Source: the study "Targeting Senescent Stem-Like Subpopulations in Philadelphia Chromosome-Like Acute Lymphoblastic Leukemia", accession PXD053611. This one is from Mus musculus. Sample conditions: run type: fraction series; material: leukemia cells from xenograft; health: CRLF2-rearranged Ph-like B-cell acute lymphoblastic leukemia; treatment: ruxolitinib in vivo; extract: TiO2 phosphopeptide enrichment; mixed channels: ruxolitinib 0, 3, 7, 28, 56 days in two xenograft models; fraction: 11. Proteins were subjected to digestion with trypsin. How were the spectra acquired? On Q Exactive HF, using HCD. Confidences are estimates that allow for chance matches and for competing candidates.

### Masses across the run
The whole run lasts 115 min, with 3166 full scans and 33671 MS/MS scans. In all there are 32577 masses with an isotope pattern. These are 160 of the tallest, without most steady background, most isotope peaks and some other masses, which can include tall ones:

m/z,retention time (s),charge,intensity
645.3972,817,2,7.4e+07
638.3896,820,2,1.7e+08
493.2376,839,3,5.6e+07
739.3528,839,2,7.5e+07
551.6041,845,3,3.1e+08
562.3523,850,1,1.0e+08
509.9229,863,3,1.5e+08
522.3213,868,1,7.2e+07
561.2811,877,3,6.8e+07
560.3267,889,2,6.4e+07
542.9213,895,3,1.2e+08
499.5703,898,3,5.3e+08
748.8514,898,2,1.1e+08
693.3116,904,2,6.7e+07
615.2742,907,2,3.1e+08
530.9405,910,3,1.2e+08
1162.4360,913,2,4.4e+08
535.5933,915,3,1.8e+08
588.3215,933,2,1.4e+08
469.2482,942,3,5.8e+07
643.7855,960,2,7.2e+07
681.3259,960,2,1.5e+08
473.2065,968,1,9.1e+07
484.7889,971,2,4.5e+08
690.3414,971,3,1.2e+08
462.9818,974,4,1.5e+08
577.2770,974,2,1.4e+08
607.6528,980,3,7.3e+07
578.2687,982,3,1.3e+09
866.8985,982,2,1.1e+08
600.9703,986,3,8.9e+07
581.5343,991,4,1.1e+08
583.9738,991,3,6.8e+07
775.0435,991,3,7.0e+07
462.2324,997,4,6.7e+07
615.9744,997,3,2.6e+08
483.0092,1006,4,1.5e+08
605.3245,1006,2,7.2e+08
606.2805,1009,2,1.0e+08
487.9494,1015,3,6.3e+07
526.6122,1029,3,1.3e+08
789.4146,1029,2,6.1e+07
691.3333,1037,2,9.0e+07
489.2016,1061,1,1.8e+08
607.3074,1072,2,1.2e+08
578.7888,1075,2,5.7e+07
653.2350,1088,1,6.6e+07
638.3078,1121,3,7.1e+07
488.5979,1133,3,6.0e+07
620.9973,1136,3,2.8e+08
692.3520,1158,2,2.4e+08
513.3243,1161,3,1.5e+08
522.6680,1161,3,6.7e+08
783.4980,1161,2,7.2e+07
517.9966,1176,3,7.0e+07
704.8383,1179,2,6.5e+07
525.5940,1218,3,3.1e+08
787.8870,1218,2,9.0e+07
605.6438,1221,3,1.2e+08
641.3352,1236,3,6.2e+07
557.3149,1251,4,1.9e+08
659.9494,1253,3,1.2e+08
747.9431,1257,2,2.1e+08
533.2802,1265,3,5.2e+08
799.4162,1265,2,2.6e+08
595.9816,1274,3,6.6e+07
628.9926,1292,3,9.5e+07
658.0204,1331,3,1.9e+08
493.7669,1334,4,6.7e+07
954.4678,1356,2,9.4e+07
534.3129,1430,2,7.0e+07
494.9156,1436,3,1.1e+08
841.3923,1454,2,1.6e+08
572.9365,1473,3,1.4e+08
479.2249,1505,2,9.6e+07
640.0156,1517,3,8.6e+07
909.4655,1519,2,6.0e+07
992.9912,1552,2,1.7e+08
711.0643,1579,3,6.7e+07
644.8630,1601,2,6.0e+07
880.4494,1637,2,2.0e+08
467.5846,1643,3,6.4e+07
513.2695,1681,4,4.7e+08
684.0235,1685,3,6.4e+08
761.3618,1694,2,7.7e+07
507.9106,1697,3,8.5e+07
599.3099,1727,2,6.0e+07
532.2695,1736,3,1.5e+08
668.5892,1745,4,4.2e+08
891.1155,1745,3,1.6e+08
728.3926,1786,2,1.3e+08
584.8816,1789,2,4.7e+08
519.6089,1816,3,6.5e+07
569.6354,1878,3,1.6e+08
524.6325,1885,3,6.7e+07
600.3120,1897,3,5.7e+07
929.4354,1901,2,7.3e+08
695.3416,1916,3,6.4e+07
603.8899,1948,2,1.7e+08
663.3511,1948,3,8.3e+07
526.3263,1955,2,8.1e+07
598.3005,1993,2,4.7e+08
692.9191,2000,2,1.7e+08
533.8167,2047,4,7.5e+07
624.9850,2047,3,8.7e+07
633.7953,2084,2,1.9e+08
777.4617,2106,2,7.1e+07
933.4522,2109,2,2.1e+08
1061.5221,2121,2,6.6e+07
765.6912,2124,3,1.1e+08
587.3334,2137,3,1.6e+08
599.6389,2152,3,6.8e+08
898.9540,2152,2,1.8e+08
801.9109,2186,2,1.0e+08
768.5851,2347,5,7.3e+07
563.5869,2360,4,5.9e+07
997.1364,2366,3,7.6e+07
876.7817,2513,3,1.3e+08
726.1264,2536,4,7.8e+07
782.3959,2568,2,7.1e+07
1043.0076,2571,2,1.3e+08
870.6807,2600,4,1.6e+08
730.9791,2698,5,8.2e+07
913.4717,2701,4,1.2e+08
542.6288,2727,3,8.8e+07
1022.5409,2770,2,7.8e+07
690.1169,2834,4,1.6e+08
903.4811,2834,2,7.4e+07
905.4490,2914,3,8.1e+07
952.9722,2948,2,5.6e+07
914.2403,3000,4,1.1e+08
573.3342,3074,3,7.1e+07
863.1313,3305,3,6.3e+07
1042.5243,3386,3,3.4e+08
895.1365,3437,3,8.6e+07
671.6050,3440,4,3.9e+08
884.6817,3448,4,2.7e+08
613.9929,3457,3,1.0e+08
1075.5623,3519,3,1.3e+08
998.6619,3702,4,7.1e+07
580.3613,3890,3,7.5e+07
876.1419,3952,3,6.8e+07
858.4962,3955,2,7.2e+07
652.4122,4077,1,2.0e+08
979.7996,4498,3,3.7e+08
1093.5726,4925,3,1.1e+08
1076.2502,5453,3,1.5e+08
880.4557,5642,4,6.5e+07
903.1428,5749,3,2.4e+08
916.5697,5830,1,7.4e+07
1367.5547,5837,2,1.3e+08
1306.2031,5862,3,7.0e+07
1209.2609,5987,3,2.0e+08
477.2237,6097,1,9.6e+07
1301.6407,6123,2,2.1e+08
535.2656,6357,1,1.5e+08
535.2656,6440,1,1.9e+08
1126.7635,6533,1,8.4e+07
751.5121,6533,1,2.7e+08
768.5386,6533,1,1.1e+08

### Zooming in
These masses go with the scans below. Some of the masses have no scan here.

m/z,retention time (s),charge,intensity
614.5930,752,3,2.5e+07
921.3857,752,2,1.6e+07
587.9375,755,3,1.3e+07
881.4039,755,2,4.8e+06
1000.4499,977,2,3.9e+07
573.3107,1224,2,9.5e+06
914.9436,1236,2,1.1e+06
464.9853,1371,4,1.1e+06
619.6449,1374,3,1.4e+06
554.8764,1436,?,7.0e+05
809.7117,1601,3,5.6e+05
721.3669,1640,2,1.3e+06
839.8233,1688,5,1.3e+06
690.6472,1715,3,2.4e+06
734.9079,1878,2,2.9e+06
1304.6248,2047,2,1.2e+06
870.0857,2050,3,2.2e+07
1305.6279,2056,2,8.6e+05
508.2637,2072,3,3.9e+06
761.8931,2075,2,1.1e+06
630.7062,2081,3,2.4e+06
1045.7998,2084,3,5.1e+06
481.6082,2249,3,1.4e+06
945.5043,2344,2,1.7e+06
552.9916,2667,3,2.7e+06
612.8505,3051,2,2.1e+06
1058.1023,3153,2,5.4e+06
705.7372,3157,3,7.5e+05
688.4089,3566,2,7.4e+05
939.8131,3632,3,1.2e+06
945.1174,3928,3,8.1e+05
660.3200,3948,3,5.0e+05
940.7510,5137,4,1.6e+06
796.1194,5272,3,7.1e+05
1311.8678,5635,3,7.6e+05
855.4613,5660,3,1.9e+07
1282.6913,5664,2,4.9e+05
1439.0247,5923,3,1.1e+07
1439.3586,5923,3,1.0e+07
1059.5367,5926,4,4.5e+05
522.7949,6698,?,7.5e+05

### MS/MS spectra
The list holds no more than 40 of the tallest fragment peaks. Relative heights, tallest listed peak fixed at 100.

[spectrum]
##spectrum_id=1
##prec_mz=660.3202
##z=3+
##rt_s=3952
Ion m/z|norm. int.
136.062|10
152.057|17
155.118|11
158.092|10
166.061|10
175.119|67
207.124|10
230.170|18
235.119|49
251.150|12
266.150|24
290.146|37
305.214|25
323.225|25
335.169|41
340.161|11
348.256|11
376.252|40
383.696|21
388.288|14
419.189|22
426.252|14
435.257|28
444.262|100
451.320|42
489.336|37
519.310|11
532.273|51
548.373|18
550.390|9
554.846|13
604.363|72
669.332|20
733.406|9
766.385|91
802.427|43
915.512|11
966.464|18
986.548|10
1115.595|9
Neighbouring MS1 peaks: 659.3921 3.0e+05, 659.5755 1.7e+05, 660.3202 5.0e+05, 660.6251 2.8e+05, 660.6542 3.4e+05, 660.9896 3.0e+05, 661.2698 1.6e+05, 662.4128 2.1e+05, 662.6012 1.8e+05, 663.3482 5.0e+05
Assignments: 175.119 y1; 290.146 y2; 419.189 y3; 532.273 y4; 669.332 y5; 335.169 y5 2+; 766.385 y6; 383.696 y6 2+; 966.464 y8; 376.252 b1; 489.336 b2; 604.363 b3; 733.406 b4; 158.092 y1-NH3; 802.427 b5-H3PO4; 915.512 b6-H3PO4; 986.548 b7-H3PO4; 1115.595 b8-H3PO4; 348.256 a1; 207.124 internal-PH-CO; 235.119 internal-PH; 251.150 internal-HL; 305.214 cleaved tag
Possible peptides: {"[TMTpro]-ALDES[Phospho]LAEPHLEDR": "99%"}

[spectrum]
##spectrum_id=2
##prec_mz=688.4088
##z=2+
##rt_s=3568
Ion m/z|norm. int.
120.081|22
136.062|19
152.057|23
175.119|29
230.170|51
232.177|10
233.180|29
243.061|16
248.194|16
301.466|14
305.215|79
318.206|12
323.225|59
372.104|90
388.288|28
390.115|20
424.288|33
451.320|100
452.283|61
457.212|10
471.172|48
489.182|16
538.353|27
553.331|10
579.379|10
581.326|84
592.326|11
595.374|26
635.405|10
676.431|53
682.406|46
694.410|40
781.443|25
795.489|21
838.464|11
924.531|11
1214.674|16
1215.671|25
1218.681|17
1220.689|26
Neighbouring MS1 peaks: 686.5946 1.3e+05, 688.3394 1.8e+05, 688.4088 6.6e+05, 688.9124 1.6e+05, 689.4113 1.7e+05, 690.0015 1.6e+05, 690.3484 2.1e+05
Assignments: 451.320 y1; 595.374 y3; 682.406 y4; 795.489 y5; 924.531 y6; 452.283 b1; 581.326 b2; 694.410 b3; 781.443 b4; 424.288 a1; 553.331 a2; 120.081 imm F; 305.215 cleaved tag
Possible peptides: {"[TMTpro]-FELSSGK[TMTpro]": "85%", "[TMTpro]-FELSGSK[TMTpro]": "15%"}
The peaks leave doubt about the order of one residue pair.

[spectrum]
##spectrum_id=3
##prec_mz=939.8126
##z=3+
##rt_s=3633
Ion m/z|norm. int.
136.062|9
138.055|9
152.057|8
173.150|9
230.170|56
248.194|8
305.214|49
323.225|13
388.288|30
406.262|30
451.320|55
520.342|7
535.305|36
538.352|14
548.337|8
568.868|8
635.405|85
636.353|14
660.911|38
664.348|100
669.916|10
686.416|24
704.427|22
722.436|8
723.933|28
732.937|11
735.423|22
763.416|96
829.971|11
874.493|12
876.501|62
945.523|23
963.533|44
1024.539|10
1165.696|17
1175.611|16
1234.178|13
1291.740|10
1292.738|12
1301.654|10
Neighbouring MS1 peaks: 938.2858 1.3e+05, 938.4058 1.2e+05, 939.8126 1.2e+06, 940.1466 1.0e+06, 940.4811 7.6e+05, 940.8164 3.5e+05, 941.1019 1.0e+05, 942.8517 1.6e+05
Assignments: 451.320 y1; 538.352 y2; 635.405 y3; 406.262 b1; 535.305 b2; 664.348 b3; 763.416 b4; 876.501 b5; 963.533 b6; 1175.611 b8; 520.342 y2-H2O; 704.427 y4-H3PO4; 568.868 y5-H3PO4 2+; 660.911 y7-H3PO4 2+; 945.523 b6-H2O; 1301.654 b10-H3PO4; 636.353 a3; 735.423 a4; 305.214 cleaved tag
Possible peptides: {"[TMTpro]-TEEVLSPDGS[Phospho]PSK[TMTpro]S[Phospho]PSK[TMTpro]": "80%", "[TMTpro]-TEEVLSPDGS[Phospho]PS[Phospho]K[TMTpro]SPSK[TMTpro]": "15%"}
The fragments leave the site open.

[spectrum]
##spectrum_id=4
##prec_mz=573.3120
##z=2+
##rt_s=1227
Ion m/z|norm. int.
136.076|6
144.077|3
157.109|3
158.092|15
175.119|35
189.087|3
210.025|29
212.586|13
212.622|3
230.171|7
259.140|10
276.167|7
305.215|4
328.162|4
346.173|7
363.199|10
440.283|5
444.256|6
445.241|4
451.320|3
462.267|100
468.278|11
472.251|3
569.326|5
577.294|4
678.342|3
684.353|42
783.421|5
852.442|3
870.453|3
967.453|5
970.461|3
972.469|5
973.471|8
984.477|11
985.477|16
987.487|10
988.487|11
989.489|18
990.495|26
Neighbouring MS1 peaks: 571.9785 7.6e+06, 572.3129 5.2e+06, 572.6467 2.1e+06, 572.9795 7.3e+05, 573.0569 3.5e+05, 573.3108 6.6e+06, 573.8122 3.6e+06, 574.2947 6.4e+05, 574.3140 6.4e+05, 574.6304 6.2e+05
Assignments: 175.119 y1; 276.167 y2; 363.199 y3; 462.267 y4; 577.294 y5; 678.342 y6; 468.278 b1; 569.326 b2; 684.353 b3; 783.421 b4; 870.453 b5; 157.109 y1-H2O; 158.092 y1-NH3; 259.140 y2-NH3; 346.173 y3-NH3; 444.256 y4-H2O; 445.241 y4-NH3; 852.442 b5-H2O; 440.283 a1; 189.087 internal-ST; 136.076 imm Y; 305.215 cleaved tag
Possible peptides: {"[TMTpro]-YTDVSTR": "99%"}

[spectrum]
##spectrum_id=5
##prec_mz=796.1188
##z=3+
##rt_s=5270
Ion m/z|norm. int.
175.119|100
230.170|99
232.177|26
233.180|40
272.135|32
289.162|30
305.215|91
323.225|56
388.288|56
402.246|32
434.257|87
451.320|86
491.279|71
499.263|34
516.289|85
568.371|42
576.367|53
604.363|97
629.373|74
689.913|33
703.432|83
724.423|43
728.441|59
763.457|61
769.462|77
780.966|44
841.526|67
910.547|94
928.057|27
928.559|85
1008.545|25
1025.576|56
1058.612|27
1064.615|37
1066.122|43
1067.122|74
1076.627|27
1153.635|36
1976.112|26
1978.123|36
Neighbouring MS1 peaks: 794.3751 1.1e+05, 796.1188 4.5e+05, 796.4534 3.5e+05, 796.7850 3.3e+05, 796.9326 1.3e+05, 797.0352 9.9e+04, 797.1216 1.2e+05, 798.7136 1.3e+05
Assignments: 175.119 y1; 289.162 y2; 402.246 y3; 516.289 y4; 629.373 y5; 728.441 y6; 841.526 y7; 434.257 b1; 491.279 b2; 604.363 b3; 703.432 b4; 568.371 b5 2+; 689.913 b7 2+; 272.135 y2-NH3; 499.263 y4-NH3; 910.547 y8-H3PO4; 1025.576 y9-H3PO4; 1153.635 y10-H3PO4; 928.057 y14-H3PO4 2+; 724.423 b8-H3PO4 2+; 780.966 b9-H3PO4 2+; 576.367 a3; 763.457 precursor-H3PO4 3+; 305.215 cleaved tag
Possible peptides: {"[TMTpro]-EGIVK[TMTpro]QDS[Phospho]LVINLNR": "99%"}

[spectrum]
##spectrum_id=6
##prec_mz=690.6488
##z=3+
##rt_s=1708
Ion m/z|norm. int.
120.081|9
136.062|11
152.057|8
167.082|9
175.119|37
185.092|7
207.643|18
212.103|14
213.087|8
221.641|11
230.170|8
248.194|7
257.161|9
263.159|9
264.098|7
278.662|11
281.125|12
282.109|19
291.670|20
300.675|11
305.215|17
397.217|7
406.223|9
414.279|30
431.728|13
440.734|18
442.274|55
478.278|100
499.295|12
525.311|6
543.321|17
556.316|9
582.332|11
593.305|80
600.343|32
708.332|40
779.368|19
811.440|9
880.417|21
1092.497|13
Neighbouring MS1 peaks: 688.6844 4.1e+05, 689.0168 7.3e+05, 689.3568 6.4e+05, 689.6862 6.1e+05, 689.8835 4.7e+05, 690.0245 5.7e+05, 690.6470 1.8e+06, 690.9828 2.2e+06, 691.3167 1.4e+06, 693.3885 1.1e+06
Assignments: 175.119 y1; 478.278 y4; 593.305 y5; 708.332 y6; 779.368 y7; 442.274 b1; 221.641 b1 2+; 543.321 b2; 600.343 b3; 300.675 b3 2+; 811.440 b5; 406.223 b5 2+; 257.161 y2-NH3; 525.311 b2-H2O; 263.159 b2-H2O 2+; 582.332 b3-H2O; 291.670 b3-H2O 2+; 397.217 b5-H2O 2+; 440.734 b6-H2O 2+; 414.279 a1; 167.082 internal-SP-H2O; 185.092 internal-SP; 212.103 internal-PN; 213.087 internal-PD; 120.081 imm F; 305.215 cleaved tag
Possible peptides: {"[TMTpro]-HTGPNSPDT[Phospho]AN[Deamidated]DGFVR": "70%", "another sequence or form": "30%"}

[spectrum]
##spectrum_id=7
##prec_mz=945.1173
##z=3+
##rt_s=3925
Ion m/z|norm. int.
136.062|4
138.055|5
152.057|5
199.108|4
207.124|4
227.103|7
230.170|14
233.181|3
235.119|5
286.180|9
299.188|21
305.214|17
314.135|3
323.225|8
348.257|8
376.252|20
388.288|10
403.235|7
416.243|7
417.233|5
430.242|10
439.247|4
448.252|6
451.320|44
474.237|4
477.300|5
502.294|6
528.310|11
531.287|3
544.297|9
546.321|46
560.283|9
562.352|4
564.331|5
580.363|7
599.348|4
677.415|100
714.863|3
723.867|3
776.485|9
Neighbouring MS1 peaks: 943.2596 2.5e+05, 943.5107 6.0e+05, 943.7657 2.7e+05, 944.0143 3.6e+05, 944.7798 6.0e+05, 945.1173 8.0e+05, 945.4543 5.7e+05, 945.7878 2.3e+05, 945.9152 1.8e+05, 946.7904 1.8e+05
Assignments: 451.320 y1; 580.363 y2; 677.415 y3; 776.485 y4; 376.252 b1; 477.300 b2; 564.331 b3; 448.252 b6 2+; 562.352 y2-H2O; 546.321 b3-H2O; 439.247 b6-H2O 2+; 348.257 a1; 199.108 internal-PE-CO; 207.124 internal-PH-CO; 227.103 internal-PE; 235.119 internal-PH; 560.283 internal-PPHLD; 305.214 cleaved tag
Possible peptides: {"[TMTpro]-ATSPPHLDGTS[Phospho]NPES[Phospho]TVPEK[TMTpro] as its M+1 isotope": "15%", "[TMTpro]-ATSPPHLDGTSNPES[Phospho]T[Phospho]VPEK[TMTpro] as its M+1 isotope": "15%", "[TMTpro]-ATSPPHLDGTS[Phospho]NPEST[Phospho]VPEK[TMTpro] as its M+1 isotope": "10%", "[TMTpro]-ATSPPHLDGT[Phospho]SNPES[Phospho]TVPEK[TMTpro] as its M+1 isotope": "10%", "another sequence or form": "50%"}
The fragments leave the site open.

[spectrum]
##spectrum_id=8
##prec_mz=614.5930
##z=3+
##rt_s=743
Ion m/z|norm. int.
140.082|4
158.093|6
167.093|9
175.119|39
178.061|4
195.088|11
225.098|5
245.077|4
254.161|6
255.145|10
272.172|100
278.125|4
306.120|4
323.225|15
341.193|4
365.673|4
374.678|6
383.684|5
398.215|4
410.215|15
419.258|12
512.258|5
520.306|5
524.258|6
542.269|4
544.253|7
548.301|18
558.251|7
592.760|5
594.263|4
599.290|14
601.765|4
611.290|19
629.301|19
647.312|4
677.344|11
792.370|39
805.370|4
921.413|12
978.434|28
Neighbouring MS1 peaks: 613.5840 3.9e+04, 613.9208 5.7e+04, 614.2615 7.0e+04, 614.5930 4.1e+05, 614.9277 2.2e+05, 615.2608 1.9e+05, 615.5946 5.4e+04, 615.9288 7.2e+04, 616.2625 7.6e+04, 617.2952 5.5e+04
Assignments: 175.119 y1; 272.172 y2; 419.258 b1; 548.301 b2; 677.344 b3; 792.370 b4; 921.413 b5; 978.434 b6; 558.251 b7 2+; 601.765 b8 2+; 158.093 y1-NH3; 254.161 y2-H2O; 255.145 y2-NH3; 341.193 y3-H3PO4; 542.269 y5-H3PO4; 629.301 y6-H3PO4; 383.684 y7-H3PO4 2+; 592.760 b8-H2O 2+; 520.306 a2; 167.093 internal-GH-CO; 195.088 internal-GH; 225.098 internal-HS; 245.077 internal-ED
Possible peptides: {"[TMTpro]-NEEDEGHSNSS[Phospho]PR": "95%"}

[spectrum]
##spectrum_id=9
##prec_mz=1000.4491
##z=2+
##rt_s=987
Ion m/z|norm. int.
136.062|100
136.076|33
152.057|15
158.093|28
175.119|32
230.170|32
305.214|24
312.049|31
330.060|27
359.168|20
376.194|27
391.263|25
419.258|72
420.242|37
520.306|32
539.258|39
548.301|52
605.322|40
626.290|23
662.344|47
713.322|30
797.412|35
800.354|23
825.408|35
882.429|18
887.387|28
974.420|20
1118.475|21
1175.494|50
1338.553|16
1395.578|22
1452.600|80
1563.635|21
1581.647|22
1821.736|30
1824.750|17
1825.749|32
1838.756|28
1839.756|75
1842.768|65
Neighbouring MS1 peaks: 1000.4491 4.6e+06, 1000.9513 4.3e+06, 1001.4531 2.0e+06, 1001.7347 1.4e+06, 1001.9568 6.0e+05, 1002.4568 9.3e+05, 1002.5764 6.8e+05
Assignments: 175.119 y1; 376.194 y4; 539.258 y5; 626.290 y6; 713.322 y7; 800.354 y8; 887.387 y9; 974.420 y10; 1118.475 y12; 1175.494 y13; 1338.553 y14; 1395.578 y15; 1452.600 y16; 1581.647 y17; 419.258 b1; 548.301 b2; 605.322 b3; 662.344 b4; 825.408 b5; 882.429 b6; 158.093 y1-NH3; 359.168 y4-NH3; 1563.635 y17-H2O; 391.263 a1; 520.306 a2; 797.412 a5; 136.076 imm Y; 305.214 cleaved tag
Possible peptides: {"[TMTpro]-NQ[Deamidated]GGYGGSSSSSSYGSGR": "85%", "[TMTpro]-N[Deamidated]QGGYGGSSSSSSYGSGR": "15%"}
The fragments leave the site open.

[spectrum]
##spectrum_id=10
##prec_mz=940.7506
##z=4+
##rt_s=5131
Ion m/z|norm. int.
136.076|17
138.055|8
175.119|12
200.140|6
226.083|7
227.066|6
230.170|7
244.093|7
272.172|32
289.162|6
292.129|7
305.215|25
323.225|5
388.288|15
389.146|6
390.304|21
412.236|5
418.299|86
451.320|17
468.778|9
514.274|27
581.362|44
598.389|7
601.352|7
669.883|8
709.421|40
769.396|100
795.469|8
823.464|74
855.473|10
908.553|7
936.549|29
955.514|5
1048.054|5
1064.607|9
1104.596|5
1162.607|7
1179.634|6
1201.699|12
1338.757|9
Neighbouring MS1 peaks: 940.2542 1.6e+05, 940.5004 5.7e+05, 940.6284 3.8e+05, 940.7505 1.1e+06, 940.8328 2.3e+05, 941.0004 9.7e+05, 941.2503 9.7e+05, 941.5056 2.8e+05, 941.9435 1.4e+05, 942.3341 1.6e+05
Assignments: 175.119 y1; 289.162 y3; 514.274 y5; 769.396 y8; 1201.699 y9; 601.352 y9 2+; 1338.757 y10; 669.883 y10 2+; 855.473 y14 2+; 955.514 y16 2+; 1048.054 y18 2+; 1104.596 y19 2+; 418.299 b1; 581.362 b2; 709.421 b3; 823.464 b4; 936.549 b5; 1064.607 b6; 1179.634 b7; 1162.607 b7-NH3; 390.304 a1; 795.469 a4; 908.553 a5; 244.093 internal-QD; 292.129 internal-YQ; 136.076 imm Y; 305.215 cleaved tag
Possible peptides: {"[TMTpro]-IYQNIQDGSLDLNAAESGVQHK[TMTpro]PSAPQGGR as its M+1 isotope": "90%"}

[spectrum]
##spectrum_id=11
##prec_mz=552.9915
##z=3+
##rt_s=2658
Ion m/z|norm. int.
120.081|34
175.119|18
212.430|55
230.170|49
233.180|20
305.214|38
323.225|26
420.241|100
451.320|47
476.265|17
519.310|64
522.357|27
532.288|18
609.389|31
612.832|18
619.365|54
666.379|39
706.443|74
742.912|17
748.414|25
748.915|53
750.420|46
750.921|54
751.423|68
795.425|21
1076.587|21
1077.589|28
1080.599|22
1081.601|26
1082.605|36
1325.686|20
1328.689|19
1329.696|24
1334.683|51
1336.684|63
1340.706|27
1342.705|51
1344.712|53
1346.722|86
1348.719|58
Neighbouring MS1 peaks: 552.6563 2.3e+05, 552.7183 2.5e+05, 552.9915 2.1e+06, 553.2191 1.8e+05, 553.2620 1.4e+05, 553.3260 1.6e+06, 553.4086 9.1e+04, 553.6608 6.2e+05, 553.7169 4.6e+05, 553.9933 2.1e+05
Assignments: 451.320 y1; 522.357 y2; 609.389 y3; 706.443 y4; 619.365 y8 2+; 420.241 b1; 519.310 b2; 666.379 b3; 795.425 b4; 476.265 b5 2+; 532.288 internal-VFER; 120.081 imm F; 305.214 cleaved tag
Possible peptides: {"[TMTpro]-DVFERPSAK[TMTpro]": "99%"}

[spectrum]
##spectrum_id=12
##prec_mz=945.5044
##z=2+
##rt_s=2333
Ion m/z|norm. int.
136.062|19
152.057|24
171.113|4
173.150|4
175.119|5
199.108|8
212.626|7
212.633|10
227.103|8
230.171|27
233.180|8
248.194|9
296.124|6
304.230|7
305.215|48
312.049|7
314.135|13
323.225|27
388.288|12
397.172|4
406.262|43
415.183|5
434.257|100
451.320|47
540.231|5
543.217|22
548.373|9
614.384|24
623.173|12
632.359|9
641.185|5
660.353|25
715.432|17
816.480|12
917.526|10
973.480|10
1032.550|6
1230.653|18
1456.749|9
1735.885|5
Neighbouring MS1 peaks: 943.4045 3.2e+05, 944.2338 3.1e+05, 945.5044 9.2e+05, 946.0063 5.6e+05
Assignments: 451.320 y1; 614.384 y2; 715.432 y3; 816.480 y4; 917.526 y5; 1032.550 y6; 1230.653 y8; 1456.749 y10; 434.257 b1; 660.353 b3; 973.480 b6; 406.262 a1; 632.359 a3; 171.113 internal-PT-CO; 199.108 internal-PT; 227.103 internal-PE; 296.124 internal-PTD-H2O; 314.135 internal-PTD; 415.183 internal-PTDT; 540.231 internal-PEPTD; 305.215 cleaved tag
Possible peptides: {"[TMTpro]-EPEPTDTTTYK[TMTpro]": "99%"}

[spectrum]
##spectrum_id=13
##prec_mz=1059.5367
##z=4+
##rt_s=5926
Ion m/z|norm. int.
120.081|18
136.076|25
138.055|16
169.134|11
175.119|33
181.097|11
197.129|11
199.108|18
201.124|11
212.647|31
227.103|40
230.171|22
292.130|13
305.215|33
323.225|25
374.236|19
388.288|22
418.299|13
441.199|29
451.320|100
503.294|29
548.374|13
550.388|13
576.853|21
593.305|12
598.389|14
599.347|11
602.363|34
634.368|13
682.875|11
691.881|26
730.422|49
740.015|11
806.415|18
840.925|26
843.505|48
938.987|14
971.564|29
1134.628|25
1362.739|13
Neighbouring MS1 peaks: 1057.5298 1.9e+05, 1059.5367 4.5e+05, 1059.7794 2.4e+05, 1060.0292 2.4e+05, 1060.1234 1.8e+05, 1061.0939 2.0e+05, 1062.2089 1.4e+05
Assignments: 175.119 y1; 503.294 y4; 602.363 y5; 730.422 y6; 843.505 y7; 971.564 y8; 1134.628 y9; 1362.739 y11; 576.853 b5 2+; 634.368 b6 2+; 691.881 b7 2+; 806.415 b10 2+; 740.015 b15 3+; 682.875 b7-H2O 2+; 840.925 b11-H3PO4 2+; 938.987 b13-H3PO4 2+; 169.134 internal-PV-CO; 181.097 internal-TP-H2O; 197.129 internal-PV; 199.108 internal-TP; 227.103 internal-PE; 292.130 internal-YQ; 441.199 internal-PEVD; 136.076 imm Y; 305.215 cleaved tag
Possible peptides: {"[TMTpro]-RK[TMTpro]GSDDDGGDS[Phospho]PVQDIDTPEVDLYQLQVNTLR as its M+1 isotope": "85%", "another sequence or form": "15%"}

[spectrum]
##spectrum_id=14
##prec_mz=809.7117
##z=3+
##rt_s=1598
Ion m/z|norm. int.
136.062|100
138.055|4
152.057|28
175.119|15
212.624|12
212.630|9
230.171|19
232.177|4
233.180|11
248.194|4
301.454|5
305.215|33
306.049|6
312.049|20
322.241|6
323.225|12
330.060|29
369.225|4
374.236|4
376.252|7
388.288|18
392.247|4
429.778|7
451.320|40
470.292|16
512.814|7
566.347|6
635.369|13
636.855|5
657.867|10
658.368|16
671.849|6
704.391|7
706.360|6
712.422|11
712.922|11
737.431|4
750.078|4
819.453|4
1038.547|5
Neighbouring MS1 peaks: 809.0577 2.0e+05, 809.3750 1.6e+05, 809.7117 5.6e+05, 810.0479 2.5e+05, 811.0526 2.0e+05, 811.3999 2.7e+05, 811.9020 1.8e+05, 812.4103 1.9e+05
Assignments: 451.320 y1; 566.347 y2; 470.292 b3 2+; 671.849 b7 2+; 635.369 y3-H3PO4; 819.453 y5-H3PO4; 706.360 b8-H3PO4 2+; 305.215 cleaved tag
Possible peptides: {"[TMTpro]-K[TMTpro]SDGAC[Carbamidomethyl]DS[Phospho]PSS[Phospho]DK[TMTpro] as its M+1 isotope": "75%", "[TMTpro]-K[TMTpro]SDGAC[Carbamidomethyl]DS[Phospho]PS[Phospho]SDK[TMTpro] as its M+1 isotope": "10%", "another sequence or form": "15%"}
The fragments leave the site open.

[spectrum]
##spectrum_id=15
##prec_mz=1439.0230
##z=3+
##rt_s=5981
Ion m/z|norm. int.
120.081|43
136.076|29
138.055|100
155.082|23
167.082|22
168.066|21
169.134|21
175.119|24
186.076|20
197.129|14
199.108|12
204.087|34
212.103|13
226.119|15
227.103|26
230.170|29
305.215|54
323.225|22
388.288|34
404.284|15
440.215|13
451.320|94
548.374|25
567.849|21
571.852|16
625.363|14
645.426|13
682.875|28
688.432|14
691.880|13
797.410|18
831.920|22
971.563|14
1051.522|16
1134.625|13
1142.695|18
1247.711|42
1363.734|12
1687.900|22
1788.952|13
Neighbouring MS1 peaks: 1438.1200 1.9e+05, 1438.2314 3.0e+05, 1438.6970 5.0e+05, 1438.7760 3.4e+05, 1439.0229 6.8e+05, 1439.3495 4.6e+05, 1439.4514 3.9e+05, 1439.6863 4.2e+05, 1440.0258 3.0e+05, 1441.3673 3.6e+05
Assignments: 175.119 y1; 971.563 y8; 1134.625 y9; 1247.711 y10; 1687.900 y14; 1788.952 y15; 567.849 b5-H3PO4 2+; 625.363 b6-H3PO4 2+; 682.875 b7-H3PO4 2+; 797.410 b10-H3PO4 2+; 440.215 internal-PVQD; 136.076 imm Y; 305.215 cleaved tag
Possible peptides: {"[TMTpro]-RK[TMTpro]GS[Phospho]DDDGGDS[Phospho]PVQDIDTPEVDLYQLQVNTLR as its M+1 isotope": "80%", "[TMTpro]-RK[TMTpro]GS[Phospho]DDDGGDSPVQDIDT[Phospho]PEVDLYQLQVNTLR as its M+1 isotope": "10%"}
The fragments leave the site open.

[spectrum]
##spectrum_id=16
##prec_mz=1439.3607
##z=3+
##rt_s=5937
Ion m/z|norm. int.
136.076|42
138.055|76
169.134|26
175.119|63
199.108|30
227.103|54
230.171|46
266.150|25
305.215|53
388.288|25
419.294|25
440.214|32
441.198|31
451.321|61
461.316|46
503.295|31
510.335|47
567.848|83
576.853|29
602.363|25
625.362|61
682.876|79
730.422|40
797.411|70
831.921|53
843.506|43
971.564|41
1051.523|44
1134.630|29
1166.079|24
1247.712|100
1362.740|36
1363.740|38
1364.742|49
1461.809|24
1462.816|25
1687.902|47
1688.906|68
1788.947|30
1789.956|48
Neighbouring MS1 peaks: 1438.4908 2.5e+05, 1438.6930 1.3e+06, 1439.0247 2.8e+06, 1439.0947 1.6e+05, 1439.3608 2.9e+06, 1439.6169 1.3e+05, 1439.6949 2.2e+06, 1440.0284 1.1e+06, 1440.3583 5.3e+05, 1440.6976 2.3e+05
Assignments: 175.119 y1; 503.295 y4; 602.363 y5; 730.422 y6; 843.506 y7; 971.564 y8; 1134.630 y9; 1247.712 y10; 1362.740 y11; 1461.809 y12; 1687.902 y14; 1788.947 y15; 461.316 b1; 510.335 b4-H3PO4 2+; 567.848 b5-H3PO4 2+; 625.362 b6-H3PO4 2+; 1364.742 b7-H3PO4; 682.876 b7-H3PO4 2+; 797.411 b10-H3PO4 2+; 199.108 internal-TP; 227.103 internal-PE; 440.214 internal-PVQD; 441.198 internal-PEVD; 136.076 imm Y; 305.215 cleaved tag; 1363.740 y11 isotope; 1462.816 y12 isotope; 1688.906 y14 isotope; 1789.956 y15 isotope
Possible peptides: {"[TMTpro]-RK[TMTpro]GS[Phospho]DDDGGDS[Phospho]PVQDIDTPEVDLYQLQVNTLR as its M+2 isotope": "65%", "[TMTpro]-RK[TMTpro]GS[Phospho]DDDGGDSPVQDIDT[Phospho]PEVDLYQLQVNTLR as its M+2 isotope": "30%"}
The fragments leave the site open.

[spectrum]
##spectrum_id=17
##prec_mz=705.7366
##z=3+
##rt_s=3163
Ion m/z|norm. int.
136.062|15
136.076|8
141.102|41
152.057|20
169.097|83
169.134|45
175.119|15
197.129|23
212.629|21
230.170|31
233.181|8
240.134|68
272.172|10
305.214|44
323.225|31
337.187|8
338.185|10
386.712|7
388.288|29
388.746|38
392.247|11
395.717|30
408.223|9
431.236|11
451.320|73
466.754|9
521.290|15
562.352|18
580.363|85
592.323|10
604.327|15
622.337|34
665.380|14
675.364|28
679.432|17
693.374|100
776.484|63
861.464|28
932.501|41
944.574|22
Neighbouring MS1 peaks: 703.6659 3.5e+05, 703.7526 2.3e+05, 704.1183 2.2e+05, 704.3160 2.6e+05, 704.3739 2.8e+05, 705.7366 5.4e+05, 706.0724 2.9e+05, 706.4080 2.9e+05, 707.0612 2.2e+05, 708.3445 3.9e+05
Assignments: 451.320 y1; 580.363 y2; 679.432 y3; 776.484 y4; 388.746 y4 2+; 944.574 y6; 392.247 b1; 521.290 b2; 622.337 b3; 693.374 b4; 861.464 b6; 932.501 b7; 562.352 y2-H2O; 604.327 b3-H2O; 675.364 b4-H2O; 665.380 a4; 141.102 internal-AP-CO; 169.097 internal-AP; 169.134 internal-PV-CO; 197.129 internal-PV; 240.134 internal-APA; 337.187 internal-PAAP; 408.223 internal-PAAPA; 305.214 cleaved tag
Possible peptides: {"[TMTpro]-SETAPAAPAAPAPVEK[TMTpro]": "99%"}

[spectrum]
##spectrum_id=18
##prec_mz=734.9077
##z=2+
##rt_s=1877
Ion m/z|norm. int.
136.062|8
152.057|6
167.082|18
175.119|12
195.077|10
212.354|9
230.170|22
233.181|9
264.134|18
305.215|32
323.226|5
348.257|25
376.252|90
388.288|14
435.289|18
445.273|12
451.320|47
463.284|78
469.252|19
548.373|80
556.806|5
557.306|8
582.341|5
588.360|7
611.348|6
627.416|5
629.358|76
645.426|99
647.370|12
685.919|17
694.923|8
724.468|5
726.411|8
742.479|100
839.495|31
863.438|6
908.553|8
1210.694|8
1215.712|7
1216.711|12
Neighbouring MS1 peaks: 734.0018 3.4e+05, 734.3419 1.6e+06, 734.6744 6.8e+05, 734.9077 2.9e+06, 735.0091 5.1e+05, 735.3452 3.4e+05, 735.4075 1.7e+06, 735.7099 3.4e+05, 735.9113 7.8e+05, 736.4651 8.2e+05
Assignments: 451.320 y1; 548.373 y2; 645.426 y3; 742.479 y4; 376.252 b1; 463.284 b2; 627.416 y3-H2O; 724.468 y4-H2O; 908.553 y6-H3PO4; 445.273 b2-H2O; 629.358 b4-H3PO4; 726.411 b5-H3PO4; 348.257 a1; 435.289 a2; 685.919 precursor-H3PO4 2+; 305.215 cleaved tag
Possible peptides: {"[TMTpro]-ASPS[Phospho]PPPK[TMTpro]": "99%"}

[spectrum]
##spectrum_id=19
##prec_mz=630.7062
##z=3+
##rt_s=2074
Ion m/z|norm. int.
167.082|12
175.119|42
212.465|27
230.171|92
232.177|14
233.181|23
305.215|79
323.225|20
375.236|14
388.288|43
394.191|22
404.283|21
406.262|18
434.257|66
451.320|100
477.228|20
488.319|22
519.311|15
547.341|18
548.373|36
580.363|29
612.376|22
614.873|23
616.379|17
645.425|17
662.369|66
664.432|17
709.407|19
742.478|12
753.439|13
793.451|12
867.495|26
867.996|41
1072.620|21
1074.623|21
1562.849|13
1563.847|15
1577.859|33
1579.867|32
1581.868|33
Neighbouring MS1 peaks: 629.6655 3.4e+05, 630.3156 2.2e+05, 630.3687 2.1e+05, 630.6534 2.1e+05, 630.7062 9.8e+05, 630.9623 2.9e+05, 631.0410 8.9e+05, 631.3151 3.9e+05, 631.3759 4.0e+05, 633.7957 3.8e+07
Assignments: 451.320 y1; 580.363 y2; 614.873 y5 2+; 434.257 b1; 662.369 b3; 406.262 a1; 305.215 cleaved tag
Possible peptides: {"[TMTpro]-EVESEK[TMTpro]EK[TMTpro]": "65%", "another sequence or form": "35%"}

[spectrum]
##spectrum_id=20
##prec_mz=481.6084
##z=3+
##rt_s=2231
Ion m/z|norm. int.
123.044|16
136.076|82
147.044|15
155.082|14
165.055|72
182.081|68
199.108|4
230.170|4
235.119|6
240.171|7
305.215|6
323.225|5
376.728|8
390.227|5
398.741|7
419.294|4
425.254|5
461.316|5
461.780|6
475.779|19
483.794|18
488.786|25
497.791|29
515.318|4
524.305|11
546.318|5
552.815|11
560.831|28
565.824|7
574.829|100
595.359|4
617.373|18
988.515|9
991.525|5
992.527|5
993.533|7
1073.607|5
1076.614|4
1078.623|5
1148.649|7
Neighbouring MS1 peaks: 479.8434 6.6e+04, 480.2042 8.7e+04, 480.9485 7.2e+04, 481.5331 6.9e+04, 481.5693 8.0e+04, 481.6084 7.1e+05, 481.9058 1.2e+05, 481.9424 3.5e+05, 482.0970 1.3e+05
Assignments: 182.081 y1; 461.316 b1; 398.741 b4 2+; 497.791 b6 2+; 546.318 b7 2+; 1148.649 b8; 574.829 b8 2+; 390.227 b4-NH3 2+; 488.786 b6-H2O 2+; 565.824 b8-H2O 2+; 155.082 internal-PG; 199.108 internal-TP; 235.119 internal-PH; 136.076 imm Y; 305.215 cleaved tag
Possible peptides: {"[TMTpro]-RPHTPTPGIY": "99%"}

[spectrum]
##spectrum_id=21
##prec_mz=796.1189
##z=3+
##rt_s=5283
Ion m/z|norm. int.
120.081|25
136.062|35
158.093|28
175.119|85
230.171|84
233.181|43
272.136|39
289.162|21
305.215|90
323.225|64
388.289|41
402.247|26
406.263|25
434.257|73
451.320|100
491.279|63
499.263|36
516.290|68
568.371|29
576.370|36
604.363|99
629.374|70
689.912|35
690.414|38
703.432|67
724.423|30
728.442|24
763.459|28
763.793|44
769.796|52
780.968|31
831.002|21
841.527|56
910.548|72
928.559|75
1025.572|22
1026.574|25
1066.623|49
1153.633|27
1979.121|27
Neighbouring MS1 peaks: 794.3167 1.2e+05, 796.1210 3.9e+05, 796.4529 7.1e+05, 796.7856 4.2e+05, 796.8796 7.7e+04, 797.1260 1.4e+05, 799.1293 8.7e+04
The same precursor as scan 5 and at about the same time. Shared peaks include scan 5's b7 2+, y1, y2, y3, y4, y5, y6 and y7.
Assignments: 175.119 y1; 289.162 y2; 402.247 y3; 516.290 y4; 629.374 y5; 728.442 y6; 841.527 y7; 434.257 b1; 491.279 b2; 604.363 b3; 703.432 b4; 568.371 b5 2+; 689.912 b7 2+; 158.093 y1-NH3; 272.136 y2-NH3; 499.263 y4-NH3; 910.548 y8-H3PO4; 1025.572 y9-H3PO4; 1153.633 y10-H3PO4; 724.423 b8-H3PO4 2+; 780.968 b9-H3PO4 2+; 406.263 a1; 576.370 a3; 763.459 precursor-H3PO4 3+; 305.215 cleaved tag; 690.414 b7 2+ isotope; 763.793 precursor-H3PO4 3+ isotope; 1026.574 y9-H3PO4 isotope
Possible peptides: {"[TMTpro]-EGIVK[TMTpro]QDS[Phospho]LVINLNR": "99%"}

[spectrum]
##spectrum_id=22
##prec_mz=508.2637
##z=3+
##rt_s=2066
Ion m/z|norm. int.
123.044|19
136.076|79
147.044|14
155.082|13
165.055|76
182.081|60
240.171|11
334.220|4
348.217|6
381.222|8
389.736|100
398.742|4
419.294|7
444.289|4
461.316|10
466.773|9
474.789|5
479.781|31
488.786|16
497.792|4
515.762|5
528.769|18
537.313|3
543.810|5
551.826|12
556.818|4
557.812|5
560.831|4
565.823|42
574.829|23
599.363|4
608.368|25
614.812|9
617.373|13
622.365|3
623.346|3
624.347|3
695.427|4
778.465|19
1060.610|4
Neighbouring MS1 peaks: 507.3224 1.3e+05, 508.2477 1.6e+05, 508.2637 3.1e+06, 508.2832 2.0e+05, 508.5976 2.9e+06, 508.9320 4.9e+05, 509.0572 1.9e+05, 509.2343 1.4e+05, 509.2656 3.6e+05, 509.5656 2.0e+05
Compared with scan 20, this peptide measures about 79.97 Da heavier. Recurring here: scan 20's b1 and y1. Shifted by that mass, divided by the ion's charge: that scan's b8 2+ to 614.812.
Assignments: 182.081 y1; 461.316 b1; 695.427 b3; 348.217 b3 2+; 614.812 b8 2+; 778.465 b4-H3PO4; 389.736 b4-H3PO4 2+; 488.786 b6-H3PO4 2+; 528.769 b6-H2O 2+; 537.313 b7-H3PO4 2+; 565.823 b8-H3PO4 2+; 622.365 b9-H3PO4 2+; 155.082 internal-PG; 136.076 imm Y
Possible peptides: {"[TMTpro]-RPHT[Phospho]PTPGIY": "90%", "[TMTpro]-RPHTPT[Phospho]PGIY": "5%"}
The fragments leave the site open.

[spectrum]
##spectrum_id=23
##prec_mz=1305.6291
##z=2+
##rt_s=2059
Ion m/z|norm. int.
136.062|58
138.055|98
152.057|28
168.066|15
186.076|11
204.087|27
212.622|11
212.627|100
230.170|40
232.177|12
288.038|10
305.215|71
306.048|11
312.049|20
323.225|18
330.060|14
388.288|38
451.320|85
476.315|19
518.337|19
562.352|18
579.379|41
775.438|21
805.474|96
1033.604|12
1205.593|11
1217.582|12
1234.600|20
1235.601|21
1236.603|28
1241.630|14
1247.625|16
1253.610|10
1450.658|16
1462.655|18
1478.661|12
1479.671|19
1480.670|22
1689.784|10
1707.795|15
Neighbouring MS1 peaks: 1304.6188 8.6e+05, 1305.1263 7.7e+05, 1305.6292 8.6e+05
Assignments: 451.320 y1; 579.379 y2; 805.474 y4; 518.337 b2; 562.352 y2-NH3; 775.438 b5-H3PO4; 1234.600 b9-H3PO4; 1478.661 b11-H3PO4; 305.215 cleaved tag; 1235.601 b9-H3PO4 isotope; 1236.603 b9-H3PO4 2nd isotope; 1479.671 b11-H3PO4 isotope; 1480.670 b11-H3PO4 2nd isotope
Possible peptides: {"[TMTpro]-GRTSS[Phospho]TNEDEDLNPEQK[TMTpro] as its M+2 isotope": "40%", "[TMTpro]-GRTS[Phospho]STNEDEDLNPEQK[TMTpro] as its M+2 isotope": "20%", "[TMTpro]-GRT[Phospho]SSTNEDEDLNPEQK[TMTpro] as its M+2 isotope": "15%", "[TMTpro]-GRTSST[Phospho]NEDEDLNPEQK[TMTpro] as its M+2 isotope": "10%"}
The fragments leave the site open.

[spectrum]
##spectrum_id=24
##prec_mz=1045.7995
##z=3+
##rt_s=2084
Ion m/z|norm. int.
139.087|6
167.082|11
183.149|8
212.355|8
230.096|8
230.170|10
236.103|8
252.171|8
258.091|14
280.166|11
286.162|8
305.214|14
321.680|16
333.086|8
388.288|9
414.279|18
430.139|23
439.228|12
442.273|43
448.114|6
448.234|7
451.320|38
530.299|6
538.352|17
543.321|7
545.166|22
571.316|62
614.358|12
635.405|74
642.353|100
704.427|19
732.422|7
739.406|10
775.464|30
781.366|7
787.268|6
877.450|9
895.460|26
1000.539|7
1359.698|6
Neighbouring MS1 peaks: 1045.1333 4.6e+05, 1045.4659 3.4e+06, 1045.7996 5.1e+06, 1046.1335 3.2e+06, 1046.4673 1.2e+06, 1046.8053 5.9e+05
Assignments: 451.320 y1; 538.352 y2; 635.405 y3; 442.273 b1; 571.316 b2; 286.162 b2 2+; 642.353 b3; 321.680 b3 2+; 739.406 b4; 704.427 y4-H3PO4; 775.464 y5-H3PO4; 781.366 y12-H3PO4 2+; 895.460 b6-H3PO4; 448.234 b6-H3PO4 2+; 414.279 a1; 543.321 a2; 614.358 a3; 230.096 internal-PC[Carbamidomethyl]-CO; 258.091 internal-PC[Carbamidomethyl]; 333.086 internal-C[Carbamidomethyl]GD; 430.139 internal-PC[Carbamidomethyl]GD; 448.114 internal-C[Carbamidomethyl]GDD; 545.166 internal-PC[Carbamidomethyl]GDD; 305.214 cleaved tag
Possible peptides: {"[TMTpro]-HEAPSS[Phospho]PLSGQPC[Carbamidomethyl]GDDQNAS[Phospho]PSK[TMTpro] as its M+1 isotope": "80%", "[TMTpro]-HEAPS[Phospho]SPLSGQPC[Carbamidomethyl]GDDQNAS[Phospho]PSK[TMTpro] as its M+1 isotope": "15%"}
The fragments leave the site open.

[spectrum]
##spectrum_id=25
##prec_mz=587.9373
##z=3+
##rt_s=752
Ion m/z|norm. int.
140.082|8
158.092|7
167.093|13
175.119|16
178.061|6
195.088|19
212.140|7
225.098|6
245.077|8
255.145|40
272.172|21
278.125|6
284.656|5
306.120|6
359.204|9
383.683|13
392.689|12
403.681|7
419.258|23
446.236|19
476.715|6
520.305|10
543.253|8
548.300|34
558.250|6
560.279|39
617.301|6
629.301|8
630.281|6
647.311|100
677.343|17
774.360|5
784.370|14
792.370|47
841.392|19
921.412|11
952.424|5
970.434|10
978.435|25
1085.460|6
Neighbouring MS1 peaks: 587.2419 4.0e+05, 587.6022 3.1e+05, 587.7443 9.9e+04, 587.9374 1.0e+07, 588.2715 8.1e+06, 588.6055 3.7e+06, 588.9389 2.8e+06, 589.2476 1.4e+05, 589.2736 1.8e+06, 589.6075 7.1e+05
Compared with scan 8, the neutral mass is about 79.97 Da lighter. Recurring here: that scan's b2, b3, b4, b5, b6, b7 2+, y1 and y2.
Assignments: 175.119 y1; 272.172 y2; 359.204 y3; 446.236 y4; 560.279 y5; 647.311 y6; 784.370 y7; 392.689 y7 2+; 841.392 y8; 970.434 y9; 1085.460 y10; 419.258 b1; 548.300 b2; 677.343 b3; 792.370 b4; 921.412 b5; 978.435 b6; 558.250 b7 2+; 158.092 y1-NH3; 255.145 y2-NH3; 543.253 y5-NH3; 629.301 y6-H2O; 630.281 y6-NH3; 383.683 y7-H2O 2+; 952.424 y9-H2O; 476.715 y9-H2O 2+; 774.360 b4-H2O; 520.305 a2; 167.093 internal-GH-CO; 195.088 internal-GH; 225.098 internal-HS; 245.077 internal-ED
Possible peptides: {"[TMTpro]-NEEDEGHSNSSPR": "99%"}

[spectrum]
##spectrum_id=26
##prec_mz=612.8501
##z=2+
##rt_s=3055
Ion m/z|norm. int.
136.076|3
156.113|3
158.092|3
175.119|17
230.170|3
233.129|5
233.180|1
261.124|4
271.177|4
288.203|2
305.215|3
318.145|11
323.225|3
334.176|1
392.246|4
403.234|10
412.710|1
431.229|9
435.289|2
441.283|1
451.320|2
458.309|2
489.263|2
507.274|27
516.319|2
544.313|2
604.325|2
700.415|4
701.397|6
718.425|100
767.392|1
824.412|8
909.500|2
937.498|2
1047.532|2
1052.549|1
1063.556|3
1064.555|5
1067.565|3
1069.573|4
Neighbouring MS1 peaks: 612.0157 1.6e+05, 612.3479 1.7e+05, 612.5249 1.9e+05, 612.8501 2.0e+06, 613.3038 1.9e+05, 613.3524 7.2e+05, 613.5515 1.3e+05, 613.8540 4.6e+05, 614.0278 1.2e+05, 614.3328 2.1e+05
Assignments: 175.119 y1; 288.203 y2; 458.309 y4; 718.425 y6; 392.246 b1; 507.274 b2; 604.325 b3; 767.392 b4; 824.412 b5; 937.498 b6; 158.092 y1-NH3; 271.177 y2-NH3; 441.283 y4-NH3; 701.397 y6-NH3; 489.263 b2-H2O; 909.500 a6; 233.129 internal-PY-CO; 261.124 internal-PY; 318.145 internal-PYG; 334.176 internal-YGI; 431.229 internal-PYGI; 544.313 internal-PYGII; 136.076 imm Y; 305.215 cleaved tag
Possible peptides: {"[TMTpro]-SDPYGIIR": "99%"}

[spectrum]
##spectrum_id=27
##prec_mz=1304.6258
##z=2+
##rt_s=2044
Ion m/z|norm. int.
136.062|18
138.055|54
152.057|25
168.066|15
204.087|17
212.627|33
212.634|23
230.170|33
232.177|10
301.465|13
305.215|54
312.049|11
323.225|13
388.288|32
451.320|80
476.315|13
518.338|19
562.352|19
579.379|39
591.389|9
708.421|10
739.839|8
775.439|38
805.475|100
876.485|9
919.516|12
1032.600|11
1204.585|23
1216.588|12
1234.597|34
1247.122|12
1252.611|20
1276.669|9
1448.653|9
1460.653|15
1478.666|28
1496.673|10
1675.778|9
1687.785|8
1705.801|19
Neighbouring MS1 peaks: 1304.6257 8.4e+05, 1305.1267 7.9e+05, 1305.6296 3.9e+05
Assignments: 451.320 y1; 579.379 y2; 708.421 y3; 805.475 y4; 919.516 y5; 1032.600 y6; 1276.669 y8; 518.338 b2; 562.352 y2-NH3; 775.439 b5-H3PO4; 876.485 b6-H3PO4; 1234.597 b9-H3PO4; 1478.666 b11-H3PO4; 739.839 b11-H3PO4 2+; 1705.801 b13-H3PO4; 591.389 a3; 305.215 cleaved tag
Possible peptides: {"[TMTpro]-GRTSS[Phospho]TNEDEDLNPEQK[TMTpro]": "50%", "[TMTpro]-GRTS[Phospho]STNEDEDLNPEQK[TMTpro]": "20%", "[TMTpro]-GRTSST[Phospho]NEDEDLNPEQK[TMTpro]": "20%", "[TMTpro]-GRT[Phospho]SSTNEDEDLNPEQK[TMTpro]": "10%"}
The fragments leave the site open.

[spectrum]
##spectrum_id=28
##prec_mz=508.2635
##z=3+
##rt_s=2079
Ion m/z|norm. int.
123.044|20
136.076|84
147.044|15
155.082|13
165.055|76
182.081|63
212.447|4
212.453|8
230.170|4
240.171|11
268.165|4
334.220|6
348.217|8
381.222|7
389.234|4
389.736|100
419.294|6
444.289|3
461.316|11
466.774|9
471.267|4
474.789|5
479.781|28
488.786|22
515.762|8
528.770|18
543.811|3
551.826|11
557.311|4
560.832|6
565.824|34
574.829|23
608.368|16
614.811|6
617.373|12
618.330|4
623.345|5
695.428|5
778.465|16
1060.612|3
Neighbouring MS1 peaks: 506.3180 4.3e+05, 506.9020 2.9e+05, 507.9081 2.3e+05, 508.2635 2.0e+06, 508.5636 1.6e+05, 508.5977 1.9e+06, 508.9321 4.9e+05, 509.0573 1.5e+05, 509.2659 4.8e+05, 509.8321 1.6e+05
Assignments: no ion series assigned
Possible peptides: none found

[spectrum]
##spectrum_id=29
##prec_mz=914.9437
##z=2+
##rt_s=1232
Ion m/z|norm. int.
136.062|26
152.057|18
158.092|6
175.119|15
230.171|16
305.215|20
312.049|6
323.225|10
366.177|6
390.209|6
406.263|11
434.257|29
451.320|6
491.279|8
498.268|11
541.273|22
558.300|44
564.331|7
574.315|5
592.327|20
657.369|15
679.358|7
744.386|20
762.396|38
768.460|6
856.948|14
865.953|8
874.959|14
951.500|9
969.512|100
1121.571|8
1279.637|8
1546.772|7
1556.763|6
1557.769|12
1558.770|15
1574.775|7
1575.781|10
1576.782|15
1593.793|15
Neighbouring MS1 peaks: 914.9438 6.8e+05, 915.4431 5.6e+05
Assignments: 175.119 y1; 390.209 y4; 558.300 y6; 657.369 y7; 969.512 y10; 434.257 b1; 491.279 b2; 592.327 b3; 679.358 b4; 158.092 y1-NH3; 541.273 y6-NH3; 951.500 y10-H2O; 574.315 b3-H2O; 762.396 b5-H3PO4; 406.263 a1; 564.331 a3; 865.953 precursor-H3PO4 2+; 305.215 cleaved tag
Possible peptides: {"[TMTpro]-EGTST[Phospho]PSQVPAGGTR": "98%"}

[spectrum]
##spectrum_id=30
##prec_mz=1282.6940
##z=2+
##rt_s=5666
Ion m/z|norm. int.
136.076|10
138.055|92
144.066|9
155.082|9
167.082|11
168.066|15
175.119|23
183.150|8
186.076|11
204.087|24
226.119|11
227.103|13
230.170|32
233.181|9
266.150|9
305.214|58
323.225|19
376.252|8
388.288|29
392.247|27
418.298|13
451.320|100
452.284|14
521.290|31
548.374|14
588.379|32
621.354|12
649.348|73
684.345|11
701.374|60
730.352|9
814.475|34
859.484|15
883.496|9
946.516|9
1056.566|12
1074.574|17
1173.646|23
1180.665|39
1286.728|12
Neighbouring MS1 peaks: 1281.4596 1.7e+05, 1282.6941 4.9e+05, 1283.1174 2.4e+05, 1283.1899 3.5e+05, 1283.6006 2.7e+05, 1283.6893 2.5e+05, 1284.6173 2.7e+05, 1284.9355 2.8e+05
Assignments: 451.320 y1; 588.379 y2; 814.475 y4; 392.247 b1; 521.290 b2; 649.348 b3; 859.484 b5; 946.516 b6; 1074.574 b7; 1173.646 b8; 1286.728 b9; 883.496 y5-H3PO4; 1180.665 y8-H3PO4; 1056.566 b7-H2O; 621.354 a3; 226.119 internal-QP; 227.103 internal-PE; 305.214 cleaved tag
Possible peptides: {"[TMTpro]-SEQPLSQVLPSLS[Phospho]PEHK[TMTpro]": "85%", "[TMTpro]-SEQPLSQVLPS[Phospho]LSPEHK[TMTpro]": "5%"}
The fragments leave the site open.

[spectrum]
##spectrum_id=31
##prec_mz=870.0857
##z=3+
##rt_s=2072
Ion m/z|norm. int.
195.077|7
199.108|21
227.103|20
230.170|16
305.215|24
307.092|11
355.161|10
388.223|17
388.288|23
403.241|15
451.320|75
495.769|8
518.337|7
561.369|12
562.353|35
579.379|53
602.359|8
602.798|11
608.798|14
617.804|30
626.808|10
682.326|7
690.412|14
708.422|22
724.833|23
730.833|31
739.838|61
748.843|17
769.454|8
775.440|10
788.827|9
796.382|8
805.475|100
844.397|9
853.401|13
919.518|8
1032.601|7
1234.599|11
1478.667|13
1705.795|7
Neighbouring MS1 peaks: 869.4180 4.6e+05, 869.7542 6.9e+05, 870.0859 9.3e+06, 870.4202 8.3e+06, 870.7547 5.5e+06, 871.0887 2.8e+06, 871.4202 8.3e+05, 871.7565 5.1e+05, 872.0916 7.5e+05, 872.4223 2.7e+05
Assignments: 451.320 y1; 579.379 y2; 708.422 y3; 805.475 y4; 403.241 y4 2+; 919.518 y5; 1032.601 y6; 518.337 b2; 788.827 b11 2+; 561.369 y2-H2O; 562.353 y2-NH3; 690.412 y3-H2O; 602.359 b3-NH3; 775.440 b5-H3PO4; 388.223 b5-H3PO4 2+; 495.769 b7-H3PO4 2+; 1234.599 b9-H3PO4; 617.804 b9-H3PO4 2+; 682.326 b10-H3PO4 2+; 1478.667 b11-H3PO4; 739.838 b11-H3PO4 2+; 796.382 b12-H3PO4 2+; 1705.795 b13-H3PO4; 853.401 b13-H3PO4 2+; 199.108 internal-PE-CO; 227.103 internal-PE; 355.161 internal-PEQ; 305.215 cleaved tag
Possible peptides: {"[TMTpro]-GRTSS[Phospho]TNEDEDLNPEQK[TMTpro]": "70%", "[TMTpro]-GRTS[Phospho]STNEDEDLNPEQK[TMTpro]": "20%"}
The fragments leave the site open.

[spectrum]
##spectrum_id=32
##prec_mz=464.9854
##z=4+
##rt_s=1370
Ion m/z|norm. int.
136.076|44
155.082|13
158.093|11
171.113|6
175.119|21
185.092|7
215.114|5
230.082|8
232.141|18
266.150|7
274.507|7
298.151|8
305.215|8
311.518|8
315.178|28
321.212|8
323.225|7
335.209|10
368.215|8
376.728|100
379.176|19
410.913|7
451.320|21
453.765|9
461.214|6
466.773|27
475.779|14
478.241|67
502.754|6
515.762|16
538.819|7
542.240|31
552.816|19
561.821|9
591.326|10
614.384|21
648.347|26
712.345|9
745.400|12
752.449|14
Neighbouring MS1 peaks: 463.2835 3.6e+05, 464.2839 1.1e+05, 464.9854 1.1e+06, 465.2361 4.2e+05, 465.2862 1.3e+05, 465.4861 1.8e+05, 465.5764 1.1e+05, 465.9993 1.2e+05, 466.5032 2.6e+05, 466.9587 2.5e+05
Assignments: 175.119 y1; 232.141 y2; 379.176 y3; 542.240 y4; 712.345 y6; 335.209 b3 2+; 158.093 y1-NH3; 215.114 y2-NH3; 315.178 y3-CH4SO; 478.241 y4-CH4SO; 591.326 y5-CH4SO; 648.347 y6-CH4SO; 745.400 y7-CH4SO; 752.449 b4-H3PO4; 376.728 b4-H3PO4 2+; 475.779 b6-H3PO4 2+; 515.762 b6-H2O 2+; 552.816 b8-H3PO4 2+; 155.082 internal-PG; 171.113 internal-GI; 136.076 imm Y; 305.215 cleaved tag
Possible peptides: {"[TMTpro]-RAHT[Phospho]PTPGIYM[Oxidation]GR": "98%"}

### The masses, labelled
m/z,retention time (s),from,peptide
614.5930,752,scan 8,[TMTpro]-NEEDEGHSNSS[Phospho]PR
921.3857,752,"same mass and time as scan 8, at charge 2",[TMTpro]-NEEDEGHSNSS[Phospho]PR
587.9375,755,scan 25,[TMTpro]-NEEDEGHSNSSPR
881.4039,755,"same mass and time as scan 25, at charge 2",[TMTpro]-NEEDEGHSNSSPR
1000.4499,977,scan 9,[TMTpro]-NQ[Deamidated]GGYGGSSSSSSYGSGR (site uncertain)
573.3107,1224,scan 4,[TMTpro]-YTDVSTR
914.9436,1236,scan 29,[TMTpro]-EGTST[Phospho]PSQVPAGGTR
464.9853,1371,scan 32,[TMTpro]-RAHT[Phospho]PTPGIYM[Oxidation]GR
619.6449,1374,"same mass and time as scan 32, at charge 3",[TMTpro]-RAHT[Phospho]PTPGIYM[Oxidation]GR
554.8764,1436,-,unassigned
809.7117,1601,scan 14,[TMTpro]-K[TMTpro]SDGAC[Carbamidomethyl]DS[Phospho]PSS[Phospho]DK[TMTpro] as its M+1 isotope (site uncertain)
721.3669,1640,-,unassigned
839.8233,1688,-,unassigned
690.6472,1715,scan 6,[TMTpro]-HTGPNSPDT[Phospho]AN[Deamidated]DGFVR (uncertain)
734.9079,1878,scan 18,[TMTpro]-ASPS[Phospho]PPPK[TMTpro]
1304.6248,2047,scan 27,[TMTpro]-GRTSS[Phospho]TNEDEDLNPEQK[TMTpro] (site uncertain)
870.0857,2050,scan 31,[TMTpro]-GRTSS[Phospho]TNEDEDLNPEQK[TMTpro] (site uncertain)
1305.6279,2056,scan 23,[TMTpro]-GRTSS[Phospho]TNEDEDLNPEQK[TMTpro] as its M+2 isotope (site uncertain)
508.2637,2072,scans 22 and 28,[TMTpro]-RPHT[Phospho]PTPGIY (site uncertain)
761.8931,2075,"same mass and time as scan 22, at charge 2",[TMTpro]-RPHT[Phospho]PTPGIY (site uncertain)
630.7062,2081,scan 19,[TMTpro]-EVESEK[TMTpro]EK[TMTpro] (uncertain)
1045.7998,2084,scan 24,[TMTpro]-HEAPSS[Phospho]PLSGQPC[Carbamidomethyl]GDDQNAS[Phospho]PSK[TMTpro] as its M+1 isotope (site uncertain)
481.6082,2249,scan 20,[TMTpro]-RPHTPTPGIY
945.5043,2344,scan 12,[TMTpro]-EPEPTDTTTYK[TMTpro]
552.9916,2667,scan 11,[TMTpro]-DVFERPSAK[TMTpro]
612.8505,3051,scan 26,[TMTpro]-SDPYGIIR
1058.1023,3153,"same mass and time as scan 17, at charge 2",[TMTpro]-SETAPAAPAAPAPVEK[TMTpro]
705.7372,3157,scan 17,[TMTpro]-SETAPAAPAAPAPVEK[TMTpro]
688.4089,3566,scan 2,[TMTpro]-FELSSGK[TMTpro]
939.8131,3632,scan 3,[TMTpro]-TEEVLSPDGS[Phospho]PSK[TMTpro]S[Phospho]PSK[TMTpro] (site uncertain)
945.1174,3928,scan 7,[TMTpro]-ATSPPHLDGTS[Phospho]NPES[Phospho]TVPEK[TMTpro] as its M+1 isotope (only a guess)
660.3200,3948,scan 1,[TMTpro]-ALDES[Phospho]LAEPHLEDR
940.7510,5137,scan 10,[TMTpro]-IYQNIQDGSLDLNAAESGVQHK[TMTpro]PSAPQGGR as its M+1 isotope
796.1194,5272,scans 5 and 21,[TMTpro]-EGIVK[TMTpro]QDS[Phospho]LVINLNR
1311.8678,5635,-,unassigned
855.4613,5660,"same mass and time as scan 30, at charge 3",[TMTpro]-SEQPLSQVLPSLS[Phospho]PEHK[TMTpro] (site uncertain)
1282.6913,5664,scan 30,[TMTpro]-SEQPLSQVLPSLS[Phospho]PEHK[TMTpro] (site uncertain)
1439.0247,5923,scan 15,[TMTpro]-RK[TMTpro]GS[Phospho]DDDGGDS[Phospho]PVQDIDTPEVDLYQLQVNTLR as its M+1 isotope (site uncertain)
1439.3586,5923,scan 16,[TMTpro]-RK[TMTpro]GS[Phospho]DDDGGDS[Phospho]PVQDIDTPEVDLYQLQVNTLR as its M+2 isotope (site uncertain)
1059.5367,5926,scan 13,[TMTpro]-RK[TMTpro]GSDDDGGDS[Phospho]PVQDIDTPEVDLYQLQVNTLR as its M+1 isotope
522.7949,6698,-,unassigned